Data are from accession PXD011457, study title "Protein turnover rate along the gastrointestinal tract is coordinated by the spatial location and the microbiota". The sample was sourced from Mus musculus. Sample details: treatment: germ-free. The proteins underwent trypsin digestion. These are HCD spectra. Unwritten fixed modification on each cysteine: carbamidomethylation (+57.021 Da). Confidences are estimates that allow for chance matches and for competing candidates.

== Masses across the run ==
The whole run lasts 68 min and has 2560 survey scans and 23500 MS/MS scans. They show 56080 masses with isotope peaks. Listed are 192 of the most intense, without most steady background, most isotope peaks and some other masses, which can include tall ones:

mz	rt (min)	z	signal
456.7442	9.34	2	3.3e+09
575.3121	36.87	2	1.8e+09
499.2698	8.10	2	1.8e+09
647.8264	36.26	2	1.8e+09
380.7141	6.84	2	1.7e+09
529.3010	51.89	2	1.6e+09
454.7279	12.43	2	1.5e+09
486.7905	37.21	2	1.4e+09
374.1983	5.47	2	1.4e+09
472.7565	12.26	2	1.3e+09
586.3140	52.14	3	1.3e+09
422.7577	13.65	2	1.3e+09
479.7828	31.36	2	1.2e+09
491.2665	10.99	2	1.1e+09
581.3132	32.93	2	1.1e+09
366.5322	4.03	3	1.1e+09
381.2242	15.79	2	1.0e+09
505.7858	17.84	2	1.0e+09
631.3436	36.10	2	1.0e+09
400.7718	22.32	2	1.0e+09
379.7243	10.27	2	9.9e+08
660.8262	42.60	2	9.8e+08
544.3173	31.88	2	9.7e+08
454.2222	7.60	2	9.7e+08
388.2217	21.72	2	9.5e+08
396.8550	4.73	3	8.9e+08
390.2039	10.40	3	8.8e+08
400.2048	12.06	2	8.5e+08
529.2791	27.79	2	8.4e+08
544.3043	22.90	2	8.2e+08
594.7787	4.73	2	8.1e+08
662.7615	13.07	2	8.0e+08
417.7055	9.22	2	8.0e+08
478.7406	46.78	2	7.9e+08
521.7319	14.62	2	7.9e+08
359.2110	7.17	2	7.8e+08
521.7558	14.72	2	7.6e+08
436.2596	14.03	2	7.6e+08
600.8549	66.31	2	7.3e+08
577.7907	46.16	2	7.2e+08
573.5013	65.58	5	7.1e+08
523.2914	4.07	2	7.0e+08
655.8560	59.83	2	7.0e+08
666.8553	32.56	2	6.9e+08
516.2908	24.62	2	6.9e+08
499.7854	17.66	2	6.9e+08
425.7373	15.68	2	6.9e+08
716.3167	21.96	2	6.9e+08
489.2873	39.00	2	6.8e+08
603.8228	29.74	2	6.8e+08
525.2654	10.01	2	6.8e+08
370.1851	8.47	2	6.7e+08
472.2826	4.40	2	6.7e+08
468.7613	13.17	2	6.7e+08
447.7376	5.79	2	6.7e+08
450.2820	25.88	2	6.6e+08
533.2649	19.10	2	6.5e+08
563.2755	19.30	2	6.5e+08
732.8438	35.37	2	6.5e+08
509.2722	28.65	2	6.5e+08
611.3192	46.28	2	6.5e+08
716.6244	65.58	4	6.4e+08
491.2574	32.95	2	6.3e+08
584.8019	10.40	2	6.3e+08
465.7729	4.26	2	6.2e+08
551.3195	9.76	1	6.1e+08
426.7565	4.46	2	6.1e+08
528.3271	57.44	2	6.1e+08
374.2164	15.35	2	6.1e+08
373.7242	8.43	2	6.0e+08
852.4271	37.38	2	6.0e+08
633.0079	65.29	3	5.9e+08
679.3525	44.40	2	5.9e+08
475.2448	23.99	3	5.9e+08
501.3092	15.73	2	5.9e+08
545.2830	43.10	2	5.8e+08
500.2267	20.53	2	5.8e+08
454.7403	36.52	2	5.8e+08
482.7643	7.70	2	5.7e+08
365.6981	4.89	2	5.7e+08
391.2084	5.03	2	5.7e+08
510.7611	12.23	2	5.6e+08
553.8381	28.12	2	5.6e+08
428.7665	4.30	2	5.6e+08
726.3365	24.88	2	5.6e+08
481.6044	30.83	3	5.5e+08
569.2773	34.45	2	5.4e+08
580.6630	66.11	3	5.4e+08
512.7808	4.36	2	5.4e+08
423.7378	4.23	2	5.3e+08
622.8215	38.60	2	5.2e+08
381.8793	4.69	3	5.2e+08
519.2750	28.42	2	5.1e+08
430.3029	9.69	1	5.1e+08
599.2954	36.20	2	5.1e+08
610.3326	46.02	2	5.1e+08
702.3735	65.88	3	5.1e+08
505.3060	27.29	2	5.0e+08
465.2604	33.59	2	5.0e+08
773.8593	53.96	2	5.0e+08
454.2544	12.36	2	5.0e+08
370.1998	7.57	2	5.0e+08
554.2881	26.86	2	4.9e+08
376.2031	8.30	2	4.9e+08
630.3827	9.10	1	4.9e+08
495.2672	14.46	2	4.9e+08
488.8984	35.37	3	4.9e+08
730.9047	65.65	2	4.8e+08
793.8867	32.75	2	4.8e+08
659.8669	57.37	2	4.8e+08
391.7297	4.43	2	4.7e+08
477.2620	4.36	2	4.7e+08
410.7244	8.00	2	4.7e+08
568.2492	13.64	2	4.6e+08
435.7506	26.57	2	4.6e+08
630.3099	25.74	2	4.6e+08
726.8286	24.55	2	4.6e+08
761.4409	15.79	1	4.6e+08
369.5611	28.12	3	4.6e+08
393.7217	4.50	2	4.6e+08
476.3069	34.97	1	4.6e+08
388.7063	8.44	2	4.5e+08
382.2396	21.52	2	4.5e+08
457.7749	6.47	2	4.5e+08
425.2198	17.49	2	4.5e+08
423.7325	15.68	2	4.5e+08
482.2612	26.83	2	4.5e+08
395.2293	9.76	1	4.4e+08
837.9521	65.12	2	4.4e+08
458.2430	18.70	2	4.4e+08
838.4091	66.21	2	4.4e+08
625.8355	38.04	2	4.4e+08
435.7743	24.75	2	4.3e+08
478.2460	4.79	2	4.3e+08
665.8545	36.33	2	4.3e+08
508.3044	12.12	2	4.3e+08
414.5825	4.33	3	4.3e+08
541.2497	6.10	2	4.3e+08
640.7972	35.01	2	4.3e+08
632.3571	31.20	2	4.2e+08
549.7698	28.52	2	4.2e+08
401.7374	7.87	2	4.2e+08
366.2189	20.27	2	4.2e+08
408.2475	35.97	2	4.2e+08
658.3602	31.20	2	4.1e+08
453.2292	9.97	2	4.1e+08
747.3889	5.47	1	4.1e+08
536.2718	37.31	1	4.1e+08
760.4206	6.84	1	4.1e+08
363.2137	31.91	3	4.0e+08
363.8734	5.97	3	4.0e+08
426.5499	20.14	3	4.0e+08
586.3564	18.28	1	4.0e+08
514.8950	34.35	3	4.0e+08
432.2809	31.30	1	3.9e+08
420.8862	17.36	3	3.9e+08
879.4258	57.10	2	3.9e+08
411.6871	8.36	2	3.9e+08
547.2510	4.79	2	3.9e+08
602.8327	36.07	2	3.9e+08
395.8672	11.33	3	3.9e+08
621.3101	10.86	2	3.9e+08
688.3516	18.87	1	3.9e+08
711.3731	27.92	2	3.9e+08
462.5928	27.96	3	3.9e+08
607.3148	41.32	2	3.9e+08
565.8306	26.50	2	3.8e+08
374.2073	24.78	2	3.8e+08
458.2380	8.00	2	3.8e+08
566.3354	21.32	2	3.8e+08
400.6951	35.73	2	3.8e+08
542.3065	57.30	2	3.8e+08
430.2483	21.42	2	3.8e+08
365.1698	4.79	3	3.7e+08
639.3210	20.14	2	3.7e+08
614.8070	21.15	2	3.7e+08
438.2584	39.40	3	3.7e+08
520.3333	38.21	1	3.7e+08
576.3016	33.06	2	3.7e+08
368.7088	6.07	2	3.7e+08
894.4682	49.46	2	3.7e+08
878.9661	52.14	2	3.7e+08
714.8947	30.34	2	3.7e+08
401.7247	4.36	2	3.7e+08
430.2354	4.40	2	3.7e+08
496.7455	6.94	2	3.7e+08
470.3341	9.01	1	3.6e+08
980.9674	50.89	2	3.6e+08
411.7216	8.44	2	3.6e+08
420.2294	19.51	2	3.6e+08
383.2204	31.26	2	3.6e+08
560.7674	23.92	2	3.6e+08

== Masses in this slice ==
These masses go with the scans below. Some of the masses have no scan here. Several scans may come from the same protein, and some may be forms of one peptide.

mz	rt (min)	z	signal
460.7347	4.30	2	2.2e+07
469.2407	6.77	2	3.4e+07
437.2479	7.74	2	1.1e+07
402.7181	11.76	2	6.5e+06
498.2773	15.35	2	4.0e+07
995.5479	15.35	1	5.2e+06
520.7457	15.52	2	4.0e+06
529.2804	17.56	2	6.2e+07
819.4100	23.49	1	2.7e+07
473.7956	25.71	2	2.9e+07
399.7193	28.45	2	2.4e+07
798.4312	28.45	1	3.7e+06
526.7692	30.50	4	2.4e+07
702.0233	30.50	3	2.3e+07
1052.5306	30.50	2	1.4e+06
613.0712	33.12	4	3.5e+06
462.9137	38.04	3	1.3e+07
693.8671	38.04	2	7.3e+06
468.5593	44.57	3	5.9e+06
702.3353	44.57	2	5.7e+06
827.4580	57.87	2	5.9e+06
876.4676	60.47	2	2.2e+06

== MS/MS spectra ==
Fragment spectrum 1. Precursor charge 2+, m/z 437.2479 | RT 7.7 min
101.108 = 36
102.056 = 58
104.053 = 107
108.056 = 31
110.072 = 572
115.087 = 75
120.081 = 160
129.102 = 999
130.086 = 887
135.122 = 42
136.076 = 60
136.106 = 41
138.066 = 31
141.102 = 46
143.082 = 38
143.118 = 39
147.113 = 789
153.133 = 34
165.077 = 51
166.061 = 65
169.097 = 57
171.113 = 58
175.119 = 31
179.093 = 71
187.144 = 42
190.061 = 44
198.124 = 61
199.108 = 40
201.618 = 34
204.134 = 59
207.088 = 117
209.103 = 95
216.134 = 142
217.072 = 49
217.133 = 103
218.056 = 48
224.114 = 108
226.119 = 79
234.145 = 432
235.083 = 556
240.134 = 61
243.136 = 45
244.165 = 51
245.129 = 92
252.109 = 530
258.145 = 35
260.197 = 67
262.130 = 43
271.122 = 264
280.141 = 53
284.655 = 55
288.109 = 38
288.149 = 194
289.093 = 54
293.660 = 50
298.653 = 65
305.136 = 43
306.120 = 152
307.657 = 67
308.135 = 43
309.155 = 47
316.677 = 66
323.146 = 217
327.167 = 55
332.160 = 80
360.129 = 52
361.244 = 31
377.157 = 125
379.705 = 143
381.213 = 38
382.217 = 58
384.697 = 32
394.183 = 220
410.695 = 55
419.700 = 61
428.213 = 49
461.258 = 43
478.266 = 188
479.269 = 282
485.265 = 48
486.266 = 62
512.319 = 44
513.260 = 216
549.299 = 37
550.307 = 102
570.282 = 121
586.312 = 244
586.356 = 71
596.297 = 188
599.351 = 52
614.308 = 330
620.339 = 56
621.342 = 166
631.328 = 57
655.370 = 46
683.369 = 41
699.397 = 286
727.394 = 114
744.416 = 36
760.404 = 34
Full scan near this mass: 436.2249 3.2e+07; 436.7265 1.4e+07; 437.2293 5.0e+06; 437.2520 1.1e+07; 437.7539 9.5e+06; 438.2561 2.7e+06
Leading candidate: unidentified

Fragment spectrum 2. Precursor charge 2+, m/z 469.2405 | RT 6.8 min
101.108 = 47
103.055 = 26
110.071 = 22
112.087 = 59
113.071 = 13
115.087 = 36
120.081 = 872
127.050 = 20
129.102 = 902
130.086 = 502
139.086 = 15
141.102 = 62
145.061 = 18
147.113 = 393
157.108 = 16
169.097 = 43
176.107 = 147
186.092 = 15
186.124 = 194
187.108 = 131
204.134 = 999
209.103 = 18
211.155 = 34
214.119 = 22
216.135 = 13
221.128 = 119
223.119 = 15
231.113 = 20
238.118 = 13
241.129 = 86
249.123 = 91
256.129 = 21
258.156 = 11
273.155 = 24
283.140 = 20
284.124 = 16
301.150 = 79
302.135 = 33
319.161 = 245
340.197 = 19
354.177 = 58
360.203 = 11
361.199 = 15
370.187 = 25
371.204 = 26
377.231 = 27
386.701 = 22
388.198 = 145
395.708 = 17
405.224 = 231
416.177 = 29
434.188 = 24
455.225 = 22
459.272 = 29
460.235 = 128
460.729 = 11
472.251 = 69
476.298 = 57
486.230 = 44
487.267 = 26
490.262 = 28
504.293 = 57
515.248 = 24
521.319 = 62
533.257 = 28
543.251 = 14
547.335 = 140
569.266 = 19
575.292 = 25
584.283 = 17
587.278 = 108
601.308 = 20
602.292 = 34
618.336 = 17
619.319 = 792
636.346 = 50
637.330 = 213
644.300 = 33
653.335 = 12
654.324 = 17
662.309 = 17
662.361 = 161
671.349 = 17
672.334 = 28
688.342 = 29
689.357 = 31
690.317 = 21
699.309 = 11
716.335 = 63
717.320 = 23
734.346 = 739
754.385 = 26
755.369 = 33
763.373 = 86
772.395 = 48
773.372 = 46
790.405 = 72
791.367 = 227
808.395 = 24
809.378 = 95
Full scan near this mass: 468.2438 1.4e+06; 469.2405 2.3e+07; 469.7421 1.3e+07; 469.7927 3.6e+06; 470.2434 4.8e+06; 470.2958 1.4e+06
Leading candidate: FTRVDN[Deamidated]GK
Certainty: very high
Lower-ranked matches: none found
Protein: Fatty acid-binding protein, intestinal (Fabp2, P55050)
Fragment annotation:
- 101.108: imm. K
- 112.087: imm. R-NH3
- 120.081: imm. F
- 129.102: y1-H2O+
- 130.086: y1-NH3+
- 147.113: y1+
- 186.124: y2-H2O+
- 187.108: y2-NH3+
- 204.134: y2+
- 221.128: a2+
- 231.113: b2-H2O+
- 249.123: b2+
- 258.156: int(TR)
- 301.150: y3-H2O+
- 302.135: y3-NH3+
- 319.161: y3+
- 371.204: int(RVD)
- 377.231: a3+
- 386.701: y7-H2O++
- 388.198: b3-NH3+
- 395.708: y7++
- 405.224: b3+
- 416.177: y4-H2O+
- 434.188: y4+
- 460.235: prec-H2O++
- 460.729: prec-NH3++
- 472.251: int(TRVD)
- 476.298: a4+
- 486.230: int(RVDN[Deamidated])
- 487.267: b4-NH3+
- 504.293: b4+
- 515.248: y5-H2O+
- 533.257: y5+
- 601.308: b5-H2O+
- 602.292: b5-NH3+
- 619.319: b5+
- 671.349: y6-H2O+
- 672.334: y6-NH3+
- 689.357: y6+
- 716.335: b6-H2O+
- 717.320: b6-NH3+
- 734.346: b6+
- 763.373: a7+
- 772.395: y7-H2O+
- 790.405: y7+
- 791.367: b7+

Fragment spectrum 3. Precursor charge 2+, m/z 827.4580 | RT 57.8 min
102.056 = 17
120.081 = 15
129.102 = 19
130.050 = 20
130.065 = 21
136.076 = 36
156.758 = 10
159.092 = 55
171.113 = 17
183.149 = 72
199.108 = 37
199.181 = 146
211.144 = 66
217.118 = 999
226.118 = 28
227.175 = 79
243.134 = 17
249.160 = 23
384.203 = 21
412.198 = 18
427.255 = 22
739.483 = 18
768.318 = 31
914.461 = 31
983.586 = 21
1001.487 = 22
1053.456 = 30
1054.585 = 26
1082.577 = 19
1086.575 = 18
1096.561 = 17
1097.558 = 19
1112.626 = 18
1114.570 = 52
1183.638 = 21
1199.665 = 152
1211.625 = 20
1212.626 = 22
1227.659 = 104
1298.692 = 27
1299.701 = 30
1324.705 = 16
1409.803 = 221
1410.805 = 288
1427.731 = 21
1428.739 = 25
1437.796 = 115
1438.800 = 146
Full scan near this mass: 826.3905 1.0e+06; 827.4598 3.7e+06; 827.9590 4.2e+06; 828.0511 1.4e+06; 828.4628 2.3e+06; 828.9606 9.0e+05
Leading candidate: LLEGEESRISLPLPT
Certainty: very high
Lower-ranked matches: none found
Protein: Vimentin (Vim, P20152)
Fragment annotation:
- 102.056: y1-H2O+
- 183.149: int(LP-CO)
- 199.108: y2-H2O+
- 199.181: a2+
- 211.144: int(LP)
- 217.118: y2+
- 227.175: b2+
- 243.134: int(LE)
- 427.255: y4+
- 914.461: b8+
- 983.586: y9+
- 1086.575: a10+
- 1096.561: b10-H2O+
- 1097.558: b10-NH3+
- 1112.626: y10+
- 1114.570: b10+
- 1199.665: a11+
- 1227.659: b11+
- 1298.692: y12+
- 1299.701: y12+ iso1
- 1324.705: b12+
- 1409.803: a13+
- 1410.805: a13+ iso1
- 1427.731: y13+
- 1428.739: y13+ iso1
- 1437.796: b13+
- 1438.800: b13+ iso1

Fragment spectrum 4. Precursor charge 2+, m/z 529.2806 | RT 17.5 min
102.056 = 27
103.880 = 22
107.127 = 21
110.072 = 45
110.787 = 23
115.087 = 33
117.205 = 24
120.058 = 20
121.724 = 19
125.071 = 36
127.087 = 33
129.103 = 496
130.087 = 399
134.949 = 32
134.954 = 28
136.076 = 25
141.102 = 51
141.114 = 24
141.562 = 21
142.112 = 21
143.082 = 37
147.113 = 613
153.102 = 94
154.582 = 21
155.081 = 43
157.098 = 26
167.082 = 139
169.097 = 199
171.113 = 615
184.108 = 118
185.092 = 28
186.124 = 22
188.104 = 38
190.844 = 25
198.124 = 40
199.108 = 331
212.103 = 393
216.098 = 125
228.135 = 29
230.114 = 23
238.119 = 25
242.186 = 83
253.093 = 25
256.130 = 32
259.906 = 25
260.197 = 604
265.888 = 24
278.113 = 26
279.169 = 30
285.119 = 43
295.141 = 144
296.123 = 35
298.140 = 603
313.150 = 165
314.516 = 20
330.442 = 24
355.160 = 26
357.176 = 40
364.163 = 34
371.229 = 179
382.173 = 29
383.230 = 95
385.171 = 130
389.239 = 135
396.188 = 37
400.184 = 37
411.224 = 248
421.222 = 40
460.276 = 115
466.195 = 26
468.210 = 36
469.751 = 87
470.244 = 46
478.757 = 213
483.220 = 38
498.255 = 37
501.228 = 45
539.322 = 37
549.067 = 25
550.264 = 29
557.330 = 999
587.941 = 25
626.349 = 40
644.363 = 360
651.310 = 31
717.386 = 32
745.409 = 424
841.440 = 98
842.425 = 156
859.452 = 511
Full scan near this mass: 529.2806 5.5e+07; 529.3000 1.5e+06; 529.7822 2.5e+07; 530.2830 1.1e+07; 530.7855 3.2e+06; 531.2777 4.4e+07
Leading candidate: TPNTSPAELK
Certainty: very high
Lower-ranked matches: none found
Protein: Vitamin D-binding protein (Gc, P21614)
Fragment annotation:
- 102.056: imm. E
- 129.103: y1-H2O+
- 130.087: y1-NH3+
- 141.102: int(PA-CO)
- 147.113: y1+
- 157.098: int(SP-CO)
- 167.082: int(SP-H2O)
- 169.097: int(PA)
- 171.113: a2+
- 184.108: int(PN-CO)
- 185.092: int(SP)
- 188.104: int(NT-CO)
- 199.108: b2+
- 212.103: int(PN)
- 216.098: int(NT)
- 238.119: int(SPA-H2O)
- 242.186: y2-H2O+
- 256.130: int(SPA)
- 260.197: y2+
- 279.169: y5++
- 295.141: b3-H2O+
- 296.123: b3-NH3+
- 298.140: int(PAE)
- 313.150: b3+
- 357.176: int(TSPA)
- 371.229: y3-H2O+
- 385.171: int(SPAE)
- 389.239: y3+
- 396.188: b4-H2O+
- 400.184: int(PNTS)
- 411.224: int(PAEL)
- 421.222: y8-H2O++
- 460.276: y4+
- 469.751: y9-H2O++
- 470.244: y9-NH3++
- 478.757: y9++
- 483.220: b5-H2O+
- 501.228: b5+
- 539.322: y5-H2O+
- 557.330: y5+
- 626.349: y6-H2O+
- 644.363: y6+
- 651.310: b7-H2O+
- 745.409: y7+
- 841.440: y8-H2O+
- 842.425: y8-NH3+
- 859.452: y8+

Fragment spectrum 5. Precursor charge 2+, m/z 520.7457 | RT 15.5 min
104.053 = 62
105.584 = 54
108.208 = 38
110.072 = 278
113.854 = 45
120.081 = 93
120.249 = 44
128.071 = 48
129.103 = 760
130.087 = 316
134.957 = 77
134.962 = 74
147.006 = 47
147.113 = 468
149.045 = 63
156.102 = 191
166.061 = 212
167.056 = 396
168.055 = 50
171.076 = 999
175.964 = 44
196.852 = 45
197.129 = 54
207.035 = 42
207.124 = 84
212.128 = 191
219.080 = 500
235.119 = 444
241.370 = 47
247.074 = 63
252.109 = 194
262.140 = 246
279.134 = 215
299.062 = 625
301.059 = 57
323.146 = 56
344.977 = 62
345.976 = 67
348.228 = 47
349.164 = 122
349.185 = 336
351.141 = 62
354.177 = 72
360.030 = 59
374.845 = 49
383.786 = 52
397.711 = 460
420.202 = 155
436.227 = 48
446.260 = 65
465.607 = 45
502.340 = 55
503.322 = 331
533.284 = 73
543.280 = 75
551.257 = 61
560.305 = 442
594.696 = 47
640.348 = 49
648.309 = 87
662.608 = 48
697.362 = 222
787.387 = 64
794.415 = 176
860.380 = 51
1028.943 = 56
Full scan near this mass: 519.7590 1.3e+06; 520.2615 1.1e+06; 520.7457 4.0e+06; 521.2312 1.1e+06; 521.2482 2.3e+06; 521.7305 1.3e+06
Leading candidate: DMPHNALDK
Certainty: very high
Lower-ranked matches: none found
Protein: Protein-tyrosine kinase 2-beta (Ptk2b, Q9QVP9)
Fragment annotation:
- 104.053: imm. M
- 110.072: imm. H
- 129.103: y1-H2O+
- 130.087: y1-NH3+
- 147.113: y1+
- 219.080: a2+
- 247.074: b2+
- 262.140: y2+
- 323.146: int(HNA)
- 349.164: int(PHN)
- 349.185: y6++
- 397.711: y7++
- 420.202: int(PHNA)
- 436.227: int(HNAL)
- 446.260: y4+
- 533.284: int(PHNAL)
- 543.280: y5-NH3+
- 560.305: y5+
- 648.309: int(PHNALD)
- 697.362: y6+
- 794.415: y7+

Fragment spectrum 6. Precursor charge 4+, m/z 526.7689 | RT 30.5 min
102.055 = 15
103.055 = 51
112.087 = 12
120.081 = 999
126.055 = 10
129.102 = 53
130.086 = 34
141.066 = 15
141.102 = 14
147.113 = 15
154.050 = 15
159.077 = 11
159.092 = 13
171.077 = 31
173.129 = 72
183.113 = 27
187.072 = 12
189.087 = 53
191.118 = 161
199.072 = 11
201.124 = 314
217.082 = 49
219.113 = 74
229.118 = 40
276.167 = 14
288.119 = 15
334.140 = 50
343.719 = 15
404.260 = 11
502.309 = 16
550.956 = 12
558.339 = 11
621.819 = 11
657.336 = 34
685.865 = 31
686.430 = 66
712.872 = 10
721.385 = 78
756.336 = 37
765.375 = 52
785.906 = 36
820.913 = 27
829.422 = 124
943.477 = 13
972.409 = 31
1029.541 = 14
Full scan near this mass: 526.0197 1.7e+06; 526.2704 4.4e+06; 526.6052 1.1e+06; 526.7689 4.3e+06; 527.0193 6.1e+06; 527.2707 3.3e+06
Leading candidate: FADLSEAANRNNDALRQAK
Certainty: very high
Lower-ranked matches: none found
Protein: Vimentin (Vim, P20152)
Fragment annotation:
- 102.055: imm. E
- 112.087: imm. R-NH3
- 120.081: imm. F
- 129.102: y1-H2O+
- 130.086: y1-NH3+
- 147.113: y1+
- 159.077: int(AD-CO)
- 187.072: int(AD)
- 189.087: int(SE-CO)
- 191.118: a2+
- 199.072: int(SE-H2O)
- 201.124: y2-NH3+
- 217.082: int(SE)
- 219.113: b2+
- 229.118: int(DL)
- 288.119: int(SEA)
- 334.140: b3+
- 343.719: y6++
- 502.309: y4+
- 685.865: y12++
- 686.430: y6+
- 712.872: y13-NH3++
- 721.385: y13++
- 785.906: y14++
- 820.913: y15-NH3++
- 829.422: y15++
- 943.477: y17++
- 1029.541: y9+

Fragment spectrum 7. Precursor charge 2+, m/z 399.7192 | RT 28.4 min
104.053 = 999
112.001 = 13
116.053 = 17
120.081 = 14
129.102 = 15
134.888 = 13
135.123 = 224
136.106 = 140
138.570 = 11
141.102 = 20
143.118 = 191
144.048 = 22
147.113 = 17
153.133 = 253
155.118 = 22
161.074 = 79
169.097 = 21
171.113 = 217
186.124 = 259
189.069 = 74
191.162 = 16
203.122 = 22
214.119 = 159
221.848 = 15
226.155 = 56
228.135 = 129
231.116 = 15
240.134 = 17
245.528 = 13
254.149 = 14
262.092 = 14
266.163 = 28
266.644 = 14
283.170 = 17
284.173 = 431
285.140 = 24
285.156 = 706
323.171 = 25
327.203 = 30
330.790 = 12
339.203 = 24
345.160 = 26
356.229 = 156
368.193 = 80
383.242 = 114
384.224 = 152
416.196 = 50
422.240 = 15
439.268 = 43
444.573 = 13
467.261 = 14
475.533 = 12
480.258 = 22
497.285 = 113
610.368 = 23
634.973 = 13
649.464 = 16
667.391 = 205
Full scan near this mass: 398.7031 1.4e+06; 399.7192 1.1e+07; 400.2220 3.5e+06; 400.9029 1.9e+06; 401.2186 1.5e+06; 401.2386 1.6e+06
Leading candidate: MGINVMK[Label:13C(6)]
Certainty: very high
Lower-ranked matches: none found
Protein: Fatty acid-binding protein, intestinal (Fabp2, P55050)
Fragment annotation:
- 104.053: imm. M
- 135.123: y1-H2O+
- 136.106: y1-NH3+
- 143.118: int(GI-CO)
- 153.133: y1+
- 161.074: a2+
- 171.113: int(GI)
- 186.124: int(NV-CO)
- 189.069: b2+
- 203.122: int(VM-CO)
- 214.119: int(NV)
- 228.135: int(IN)
- 231.116: int(VM)
- 266.163: y2-H2O+
- 284.173: y2+
- 285.156: int(GIN)
- 327.203: int(INV)
- 345.160: int(NVM)
- 383.242: y3+
- 384.224: int(GINV)
- 416.196: b4+
- 480.258: y4-NH3+
- 497.285: y4+
- 610.368: y5+
- 667.391: y6+

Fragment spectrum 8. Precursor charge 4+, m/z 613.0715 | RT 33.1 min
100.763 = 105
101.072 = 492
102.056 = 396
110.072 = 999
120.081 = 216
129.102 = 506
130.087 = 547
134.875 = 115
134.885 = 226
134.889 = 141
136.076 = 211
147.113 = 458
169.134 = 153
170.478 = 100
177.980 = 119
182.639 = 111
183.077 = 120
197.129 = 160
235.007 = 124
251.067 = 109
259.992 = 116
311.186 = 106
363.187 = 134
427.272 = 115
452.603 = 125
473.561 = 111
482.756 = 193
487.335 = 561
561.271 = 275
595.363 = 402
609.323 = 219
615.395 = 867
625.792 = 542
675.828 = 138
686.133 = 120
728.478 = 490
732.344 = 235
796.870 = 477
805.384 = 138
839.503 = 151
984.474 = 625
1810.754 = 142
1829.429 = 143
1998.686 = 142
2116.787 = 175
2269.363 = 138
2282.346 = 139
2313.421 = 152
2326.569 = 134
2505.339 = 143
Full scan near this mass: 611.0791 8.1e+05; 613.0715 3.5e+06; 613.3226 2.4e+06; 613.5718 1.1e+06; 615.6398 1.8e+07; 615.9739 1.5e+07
Leading candidate: AQRELEEQHEVNEQLQARIK via the M+1 peak
Certainty: high
Lower-ranked matches: none found
Protein: Cingulin (Cgn, P59242)
Fragment annotation:
- 101.072: imm. Q
- 102.056: imm. E
- 110.072: imm. H
- 129.102: y1-H2O+
- 130.087: y1-NH3+
- 147.113: y1+
- 183.077: b2-NH3+
- 487.335: y4+
- 561.271: b9++
- 615.395: y5+
- 625.792: b10++
- 728.478: y6+
- 732.344: b12++
- 796.870: b13++
- 839.503: y7-NH3+
- 984.474: b8+

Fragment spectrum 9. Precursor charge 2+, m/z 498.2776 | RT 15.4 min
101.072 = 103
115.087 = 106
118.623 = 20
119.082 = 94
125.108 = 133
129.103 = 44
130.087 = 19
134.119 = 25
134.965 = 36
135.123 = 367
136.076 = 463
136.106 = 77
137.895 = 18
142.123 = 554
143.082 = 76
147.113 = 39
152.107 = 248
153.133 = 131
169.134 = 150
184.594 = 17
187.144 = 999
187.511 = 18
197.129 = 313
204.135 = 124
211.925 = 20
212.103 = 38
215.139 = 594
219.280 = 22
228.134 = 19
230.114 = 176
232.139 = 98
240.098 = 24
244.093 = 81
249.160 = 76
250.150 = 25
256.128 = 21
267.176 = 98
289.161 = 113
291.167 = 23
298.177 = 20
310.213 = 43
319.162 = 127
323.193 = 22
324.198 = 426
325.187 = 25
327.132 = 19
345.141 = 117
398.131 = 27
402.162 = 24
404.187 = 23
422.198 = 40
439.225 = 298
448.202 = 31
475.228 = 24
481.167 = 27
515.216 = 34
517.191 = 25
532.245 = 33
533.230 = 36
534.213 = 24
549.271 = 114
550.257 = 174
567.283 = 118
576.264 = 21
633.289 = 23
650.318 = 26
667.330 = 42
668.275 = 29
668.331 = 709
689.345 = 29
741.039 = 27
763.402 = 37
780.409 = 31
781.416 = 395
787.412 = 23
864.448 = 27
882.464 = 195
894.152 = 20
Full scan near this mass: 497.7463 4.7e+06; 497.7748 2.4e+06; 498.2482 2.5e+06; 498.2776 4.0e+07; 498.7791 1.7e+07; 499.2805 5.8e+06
Leading candidate: LTITQDGNK[Label:13C(6)]
Certainty: very high
Lower-ranked matches: none found
Protein: Fatty acid-binding protein, intestinal (Fabp2, P55050)
Fragment annotation:
- 101.072: imm. Q
- 135.123: y1-H2O+
- 136.106: y1-NH3+
- 153.133: y1+
- 187.144: a2+
- 197.129: b2-H2O+
- 212.103: int(TQ-H2O)
- 215.139: b2+
- 230.114: int(TQ)
- 244.093: int(QD)
- 250.150: y2-NH3+
- 267.176: y2+
- 310.213: b3-H2O+
- 324.198: y3+
- 327.132: int(TQD-H2O)
- 345.141: int(TQD)
- 402.162: int(TQDG)
- 422.198: y4-NH3+
- 439.225: y4+
- 549.271: y5-H2O+
- 550.257: y5-NH3+
- 567.283: y5+
- 650.318: y6-H2O+
- 668.331: y6+
- 763.402: y7-H2O+
- 781.416: y7+
- 864.448: y8-H2O+
- 882.464: y8+

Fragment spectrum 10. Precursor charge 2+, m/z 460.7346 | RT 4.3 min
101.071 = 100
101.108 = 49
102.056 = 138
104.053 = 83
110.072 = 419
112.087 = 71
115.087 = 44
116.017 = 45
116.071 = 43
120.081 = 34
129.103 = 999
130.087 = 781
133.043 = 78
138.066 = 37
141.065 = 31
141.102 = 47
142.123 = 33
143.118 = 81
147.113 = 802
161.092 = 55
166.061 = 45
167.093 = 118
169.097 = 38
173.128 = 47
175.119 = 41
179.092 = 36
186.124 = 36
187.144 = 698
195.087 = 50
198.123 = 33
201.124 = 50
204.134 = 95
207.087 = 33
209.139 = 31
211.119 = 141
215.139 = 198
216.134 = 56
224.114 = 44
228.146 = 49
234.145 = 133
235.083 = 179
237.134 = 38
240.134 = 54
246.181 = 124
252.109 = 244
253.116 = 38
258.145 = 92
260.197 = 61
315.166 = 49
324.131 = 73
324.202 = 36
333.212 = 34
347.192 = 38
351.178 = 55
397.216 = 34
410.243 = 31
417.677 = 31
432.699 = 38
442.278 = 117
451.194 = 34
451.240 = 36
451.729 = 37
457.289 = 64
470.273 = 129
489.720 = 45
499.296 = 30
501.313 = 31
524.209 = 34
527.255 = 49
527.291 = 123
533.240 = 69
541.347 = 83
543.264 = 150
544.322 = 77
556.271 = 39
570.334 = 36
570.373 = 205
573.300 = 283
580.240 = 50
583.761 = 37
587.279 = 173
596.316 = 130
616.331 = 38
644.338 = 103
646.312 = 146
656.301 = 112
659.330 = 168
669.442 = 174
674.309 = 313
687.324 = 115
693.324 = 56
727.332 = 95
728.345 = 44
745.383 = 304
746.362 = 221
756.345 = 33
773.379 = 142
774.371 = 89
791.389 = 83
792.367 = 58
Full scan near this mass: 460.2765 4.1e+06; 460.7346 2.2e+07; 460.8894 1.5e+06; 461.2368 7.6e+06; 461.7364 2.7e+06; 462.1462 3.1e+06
Leading candidate: ARLEGCSK
Certainty: very high
Lower-ranked matches: none found
Protein: Bifunctional 3'-phosphoadenosine 5'-phosphosulfate synthase 2 (Papss2, O88428)
Fragment annotation:
- 101.108: imm. K
- 102.056: imm. E
- 112.087: imm. R-NH3
- 129.103: y1-H2O+
- 130.087: y1-NH3+
- 133.043: imm. C(cam)
- 147.113: y1+
- 211.119: b2-NH3+
- 216.134: y2-H2O+
- 228.146: b2+
- 234.145: y2+
- 324.202: b3-NH3+
- 442.278: a4+
- 451.194: y4+
- 451.729: prec-H2O++
- 470.273: b4+
- 499.296: a5+
- 527.291: b5+
- 580.240: y5+
- 659.330: a6+
- 687.324: b6+
- 693.324: y6+
- 756.345: b7-H2O+

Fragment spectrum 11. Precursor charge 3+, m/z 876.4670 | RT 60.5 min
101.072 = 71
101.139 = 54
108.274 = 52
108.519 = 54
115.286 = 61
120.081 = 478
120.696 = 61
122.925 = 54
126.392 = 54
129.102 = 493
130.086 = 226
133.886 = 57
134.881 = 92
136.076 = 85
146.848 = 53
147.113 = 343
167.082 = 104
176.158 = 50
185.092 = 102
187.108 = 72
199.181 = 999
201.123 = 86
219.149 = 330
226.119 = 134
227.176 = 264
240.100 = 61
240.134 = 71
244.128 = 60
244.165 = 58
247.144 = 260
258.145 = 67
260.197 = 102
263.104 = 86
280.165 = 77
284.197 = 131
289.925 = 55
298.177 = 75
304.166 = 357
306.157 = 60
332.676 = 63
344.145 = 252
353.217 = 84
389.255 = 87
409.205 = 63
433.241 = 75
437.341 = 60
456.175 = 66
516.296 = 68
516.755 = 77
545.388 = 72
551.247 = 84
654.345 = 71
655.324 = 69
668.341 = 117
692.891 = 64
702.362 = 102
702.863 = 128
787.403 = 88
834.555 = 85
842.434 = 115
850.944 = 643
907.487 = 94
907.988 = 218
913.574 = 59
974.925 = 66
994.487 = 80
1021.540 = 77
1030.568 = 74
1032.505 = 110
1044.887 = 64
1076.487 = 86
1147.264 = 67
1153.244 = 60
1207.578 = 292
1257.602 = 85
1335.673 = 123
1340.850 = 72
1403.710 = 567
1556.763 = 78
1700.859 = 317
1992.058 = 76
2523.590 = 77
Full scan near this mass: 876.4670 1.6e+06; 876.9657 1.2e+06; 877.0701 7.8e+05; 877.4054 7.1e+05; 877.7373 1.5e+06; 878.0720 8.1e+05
Leading candidate: LIGSVDDLLPSLPASSRTEIEGTQK via the M+1 peak
Certainty: high
Lower-ranked matches: none found
Protein: Protein-tyrosine kinase 2-beta (Ptk2b, Q9QVP9)
Fragment annotation:
- 101.072: imm. Q
- 129.102: y1-H2O+
- 130.086: y1-NH3+
- 147.113: y1+
- 199.181: a2+
- 226.119: int(GSV-H2O)
- 227.176: b2+
- 244.128: int(GSV)
- 258.145: y2-NH3+
- 280.165: int(LPS-H2O)
- 284.197: b3+
- 298.177: int(LPS)
- 344.145: int(DDL)
- 353.217: b4-H2O+
- 433.241: y4+
- 702.362: y13++
- 702.863: y13++ iso1
- 842.434: y16-NH3++
- 850.944: y16++
- 907.487: y17++
- 907.988: y17++ iso1
- 1021.540: y19++
- 1403.710: y13+

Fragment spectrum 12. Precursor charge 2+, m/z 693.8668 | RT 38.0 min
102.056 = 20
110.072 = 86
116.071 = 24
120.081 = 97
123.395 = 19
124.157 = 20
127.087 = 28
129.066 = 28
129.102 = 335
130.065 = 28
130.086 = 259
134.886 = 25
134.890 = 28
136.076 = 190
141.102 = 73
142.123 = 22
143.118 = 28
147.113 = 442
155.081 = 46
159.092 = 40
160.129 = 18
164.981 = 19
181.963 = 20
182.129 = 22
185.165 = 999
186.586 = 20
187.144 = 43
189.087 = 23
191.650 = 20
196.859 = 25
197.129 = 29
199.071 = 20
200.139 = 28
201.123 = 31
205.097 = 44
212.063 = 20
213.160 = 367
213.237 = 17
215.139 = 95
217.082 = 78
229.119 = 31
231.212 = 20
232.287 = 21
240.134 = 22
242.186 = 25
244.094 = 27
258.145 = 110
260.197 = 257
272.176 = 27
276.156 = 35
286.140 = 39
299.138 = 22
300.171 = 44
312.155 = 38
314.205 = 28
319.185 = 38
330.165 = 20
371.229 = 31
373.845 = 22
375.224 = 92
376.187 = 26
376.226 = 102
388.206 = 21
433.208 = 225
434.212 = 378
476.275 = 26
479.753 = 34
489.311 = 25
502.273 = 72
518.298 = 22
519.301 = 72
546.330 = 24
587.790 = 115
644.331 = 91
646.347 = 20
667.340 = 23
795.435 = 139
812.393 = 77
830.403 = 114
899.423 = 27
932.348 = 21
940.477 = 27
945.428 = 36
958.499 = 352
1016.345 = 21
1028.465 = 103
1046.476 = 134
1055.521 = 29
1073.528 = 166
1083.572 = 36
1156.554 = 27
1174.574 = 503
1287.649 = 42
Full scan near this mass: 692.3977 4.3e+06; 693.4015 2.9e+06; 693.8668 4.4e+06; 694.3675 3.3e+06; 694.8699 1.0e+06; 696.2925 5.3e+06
Leading candidate: VLTDYYRSLEK
Certainty: very high
Lower-ranked matches: none found
Protein: Bifunctional 3'-phosphoadenosine 5'-phosphosulfate synthase 2 (Papss2, O88428)
Fragment annotation:
- 102.056: imm. E
- 129.102: y1-H2O+
- 130.086: y1-NH3+
- 136.076: imm. Y
- 147.113: y1+
- 185.165: a2+
- 187.144: int(LT-CO)
- 189.087: int(TD-CO)
- 197.129: int(LT-H2O)
- 199.071: int(TD-H2O)
- 201.123: int(SL)
- 213.160: b2+
- 215.139: int(LT)
- 217.082: int(TD)
- 258.145: y2-H2O+
- 276.156: y2+
- 312.155: int(LTD-H2O)
- 314.205: b3+
- 330.165: int(LTD)
- 371.229: y3-H2O+
- 476.275: y4+
- 479.753: y7++
- 587.790: y9++
- 644.331: y10++
- 795.435: y6+
- 958.499: y7+
- 1055.521: y8-H2O+
- 1073.528: y8+
- 1156.554: y9-H2O+
- 1174.574: y9+
- 1287.649: y10+

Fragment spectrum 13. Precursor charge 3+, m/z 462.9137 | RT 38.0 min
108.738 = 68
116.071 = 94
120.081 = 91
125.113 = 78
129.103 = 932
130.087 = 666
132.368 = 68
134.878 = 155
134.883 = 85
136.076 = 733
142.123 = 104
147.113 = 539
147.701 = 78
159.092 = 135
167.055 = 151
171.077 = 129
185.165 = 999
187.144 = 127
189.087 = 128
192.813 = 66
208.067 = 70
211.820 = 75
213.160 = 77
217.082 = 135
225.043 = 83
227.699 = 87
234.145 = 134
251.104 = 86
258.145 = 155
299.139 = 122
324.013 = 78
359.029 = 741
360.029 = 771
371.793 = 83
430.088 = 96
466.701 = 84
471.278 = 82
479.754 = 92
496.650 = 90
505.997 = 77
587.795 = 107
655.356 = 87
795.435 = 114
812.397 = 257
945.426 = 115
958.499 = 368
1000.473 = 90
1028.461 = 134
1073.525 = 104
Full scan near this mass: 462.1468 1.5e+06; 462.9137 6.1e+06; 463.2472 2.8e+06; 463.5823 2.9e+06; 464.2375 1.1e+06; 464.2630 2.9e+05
Same neutral mass as scan 12, at another charge and at about the same time. Shared peaks include scan 12's b2+, y1+, y6+, y7+, y7++, y8+ and y9++.
Leading candidate: VLTDYYRSLEK
Certainty: very high
Lower-ranked matches: none found
Protein: Bifunctional 3'-phosphoadenosine 5'-phosphosulfate synthase 2 (Papss2, O88428)
Fragment annotation:
- 129.103: y1-H2O+
- 130.087: y1-NH3+
- 136.076: imm. Y
- 147.113: y1+
- 185.165: a2+
- 213.160: b2+
- 258.145: y2-H2O+
- 479.754: y7++
- 587.795: y9++
- 795.435: y6+
- 958.499: y7+
- 1073.525: y8+

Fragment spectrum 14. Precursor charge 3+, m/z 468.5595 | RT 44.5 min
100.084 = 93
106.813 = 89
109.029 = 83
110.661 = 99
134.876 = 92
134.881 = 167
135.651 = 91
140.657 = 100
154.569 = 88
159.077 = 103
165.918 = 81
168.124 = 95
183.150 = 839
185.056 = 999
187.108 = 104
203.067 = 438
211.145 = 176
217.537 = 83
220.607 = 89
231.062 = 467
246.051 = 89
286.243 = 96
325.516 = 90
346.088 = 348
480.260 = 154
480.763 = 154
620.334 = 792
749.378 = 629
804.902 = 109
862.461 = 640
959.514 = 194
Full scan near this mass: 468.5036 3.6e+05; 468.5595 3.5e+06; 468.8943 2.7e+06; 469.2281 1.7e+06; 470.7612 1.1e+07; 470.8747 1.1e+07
Leading candidate: DDDVPLEWRMK
Certainty: very high
Lower-ranked matches: none found
Protein: Bifunctional 3'-phosphoadenosine 5'-phosphosulfate synthase 2 (Papss2, O88428)
Fragment annotation:
- 183.150: int(PL-CO)
- 203.067: a2+
- 211.145: int(PL)
- 231.062: b2+
- 346.088: b3+
- 480.260: y7++
- 480.763: y7++ iso1
- 620.334: y4+
- 749.378: y5+
- 862.461: y6+
- 959.514: y7+

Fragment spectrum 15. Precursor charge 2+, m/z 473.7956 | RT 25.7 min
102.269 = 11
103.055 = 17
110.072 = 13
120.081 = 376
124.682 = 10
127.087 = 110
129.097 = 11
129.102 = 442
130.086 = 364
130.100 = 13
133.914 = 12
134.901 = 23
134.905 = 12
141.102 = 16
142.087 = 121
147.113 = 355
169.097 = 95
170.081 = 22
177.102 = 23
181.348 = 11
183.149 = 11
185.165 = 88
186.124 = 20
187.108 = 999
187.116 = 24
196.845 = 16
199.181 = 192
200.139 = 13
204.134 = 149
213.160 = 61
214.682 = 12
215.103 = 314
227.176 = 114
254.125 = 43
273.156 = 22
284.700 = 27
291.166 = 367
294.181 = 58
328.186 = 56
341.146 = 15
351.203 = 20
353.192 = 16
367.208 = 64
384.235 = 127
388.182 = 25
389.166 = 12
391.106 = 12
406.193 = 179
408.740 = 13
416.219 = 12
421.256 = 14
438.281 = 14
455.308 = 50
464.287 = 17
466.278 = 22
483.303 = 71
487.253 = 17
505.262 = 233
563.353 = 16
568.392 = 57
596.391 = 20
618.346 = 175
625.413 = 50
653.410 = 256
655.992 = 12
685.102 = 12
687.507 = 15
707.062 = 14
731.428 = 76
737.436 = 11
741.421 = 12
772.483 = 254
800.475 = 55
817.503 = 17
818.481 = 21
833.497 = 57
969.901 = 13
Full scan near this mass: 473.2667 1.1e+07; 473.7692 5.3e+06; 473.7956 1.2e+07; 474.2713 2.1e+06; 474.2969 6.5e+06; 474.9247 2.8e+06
Leading candidate: LNRVLGFK
Certainty: very high
Lower-ranked matches: none found
Protein: Sodium/potassium-transporting ATPase subunit beta-1 (Atp1b1, P14094)
Fragment annotation:
- 120.081: imm. F
- 129.102: y1-H2O+
- 130.086: y1-NH3+
- 147.113: y1+
- 200.139: a2+
- 294.181: y2+
- 351.203: y3+
- 367.208: b3-NH3+
- 384.235: b3+
- 408.740: y7-NH3++
- 455.308: a4+
- 464.287: y4+
- 466.278: b4-NH3+
- 483.303: b4+
- 563.353: y5+
- 568.392: a5+
- 596.391: b5+
- 625.413: a6+
- 653.410: b6+
- 772.483: a7+
- 800.475: b7+
- 833.497: y7+

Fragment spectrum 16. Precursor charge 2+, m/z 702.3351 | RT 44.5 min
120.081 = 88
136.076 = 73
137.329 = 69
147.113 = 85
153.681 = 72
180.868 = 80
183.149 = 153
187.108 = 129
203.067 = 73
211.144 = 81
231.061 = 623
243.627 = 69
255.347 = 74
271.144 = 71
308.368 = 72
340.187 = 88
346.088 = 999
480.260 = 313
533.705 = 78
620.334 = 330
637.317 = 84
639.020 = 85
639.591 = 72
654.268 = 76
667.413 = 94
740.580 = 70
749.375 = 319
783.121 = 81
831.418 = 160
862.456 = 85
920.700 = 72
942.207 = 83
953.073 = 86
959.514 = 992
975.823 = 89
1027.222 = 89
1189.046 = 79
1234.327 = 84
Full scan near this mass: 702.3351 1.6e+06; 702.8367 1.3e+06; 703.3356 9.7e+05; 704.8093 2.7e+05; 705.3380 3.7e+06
Same neutral mass as scan 14, in a different charge state and at about the same time. Recurring here: scan 14's b2+, b3+, y4+, y5+, y6+, y7+ and y7++.
Leading candidate: DDDVPLEWRMK
Certainty: very high
Lower-ranked matches: none found
Protein: Bifunctional 3'-phosphoadenosine 5'-phosphosulfate synthase 2 (Papss2, O88428)
Fragment annotation:
- 147.113: y1+
- 183.149: int(PL-CO)
- 203.067: a2+
- 211.144: int(PL)
- 231.061: b2+
- 340.187: int(PLE)
- 346.088: b3+
- 480.260: y7++
- 620.334: y4+
- 749.375: y5+
- 862.456: y6+
- 959.514: y7+

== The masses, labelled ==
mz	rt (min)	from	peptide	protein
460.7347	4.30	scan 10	ARLEGCSK	Papss2
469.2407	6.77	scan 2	FTRVDN[Deamidated]GK	Fabp2
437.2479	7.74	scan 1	no label	-
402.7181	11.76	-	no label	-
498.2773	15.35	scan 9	LTITQDGNK[Label:13C(6)]	Fabp2
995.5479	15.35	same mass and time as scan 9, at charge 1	LTITQDGNK[Label:13C(6)]	Fabp2
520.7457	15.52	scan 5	DMPHNALDK	Ptk2b
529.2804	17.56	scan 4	TPNTSPAELK	Gc
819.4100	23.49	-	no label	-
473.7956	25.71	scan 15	LNRVLGFK	Atp1b1
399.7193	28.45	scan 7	MGINVMK[Label:13C(6)]	Fabp2
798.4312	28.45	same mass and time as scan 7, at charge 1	MGINVMK[Label:13C(6)]	Fabp2
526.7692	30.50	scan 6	FADLSEAANRNNDALRQAK	Vim
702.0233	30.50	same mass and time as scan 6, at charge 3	FADLSEAANRNNDALRQAK	Vim
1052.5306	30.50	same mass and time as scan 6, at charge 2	FADLSEAANRNNDALRQAK	Vim
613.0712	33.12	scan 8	AQRELEEQHEVNEQLQARIK via the M+1 peak	Cgn
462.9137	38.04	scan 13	VLTDYYRSLEK	Papss2
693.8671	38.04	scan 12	VLTDYYRSLEK	Papss2
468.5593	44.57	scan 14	DDDVPLEWRMK	Papss2
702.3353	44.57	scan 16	DDDVPLEWRMK	Papss2
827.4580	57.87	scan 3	LLEGEESRISLPLPT	Vim
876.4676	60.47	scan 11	LIGSVDDLLPSLPASSRTEIEGTQK via the M+1 peak	Ptk2b

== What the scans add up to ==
- Scans 2, 7 and 9: 3 peptides of Fatty acid-binding protein, intestinal (Fabp2, P55050). These scans cover residues 22-28, 39-47 and 94-101 of its 132 residues.
- Scans 3 and 6: 2 peptides of Vimentin (Vim, P20152). These scans cover residues 295-313 and 403-417 of its 466 residues.
- Scans 5 and 11: 2 peptides of Protein-tyrosine kinase 2-beta (Ptk2b, Q9QVP9). These scans cover residues 189-197 and 920-944 of its 1009 residues.
- Scans 10, 12, 13, 14 and 16: 3 peptides of Bifunctional 3'-phosphoadenosine 5'-phosphosulfate synthase 2 (Papss2, O88428). These scans cover residues 314-321, 456-466 and 609-619 of its 621 residues.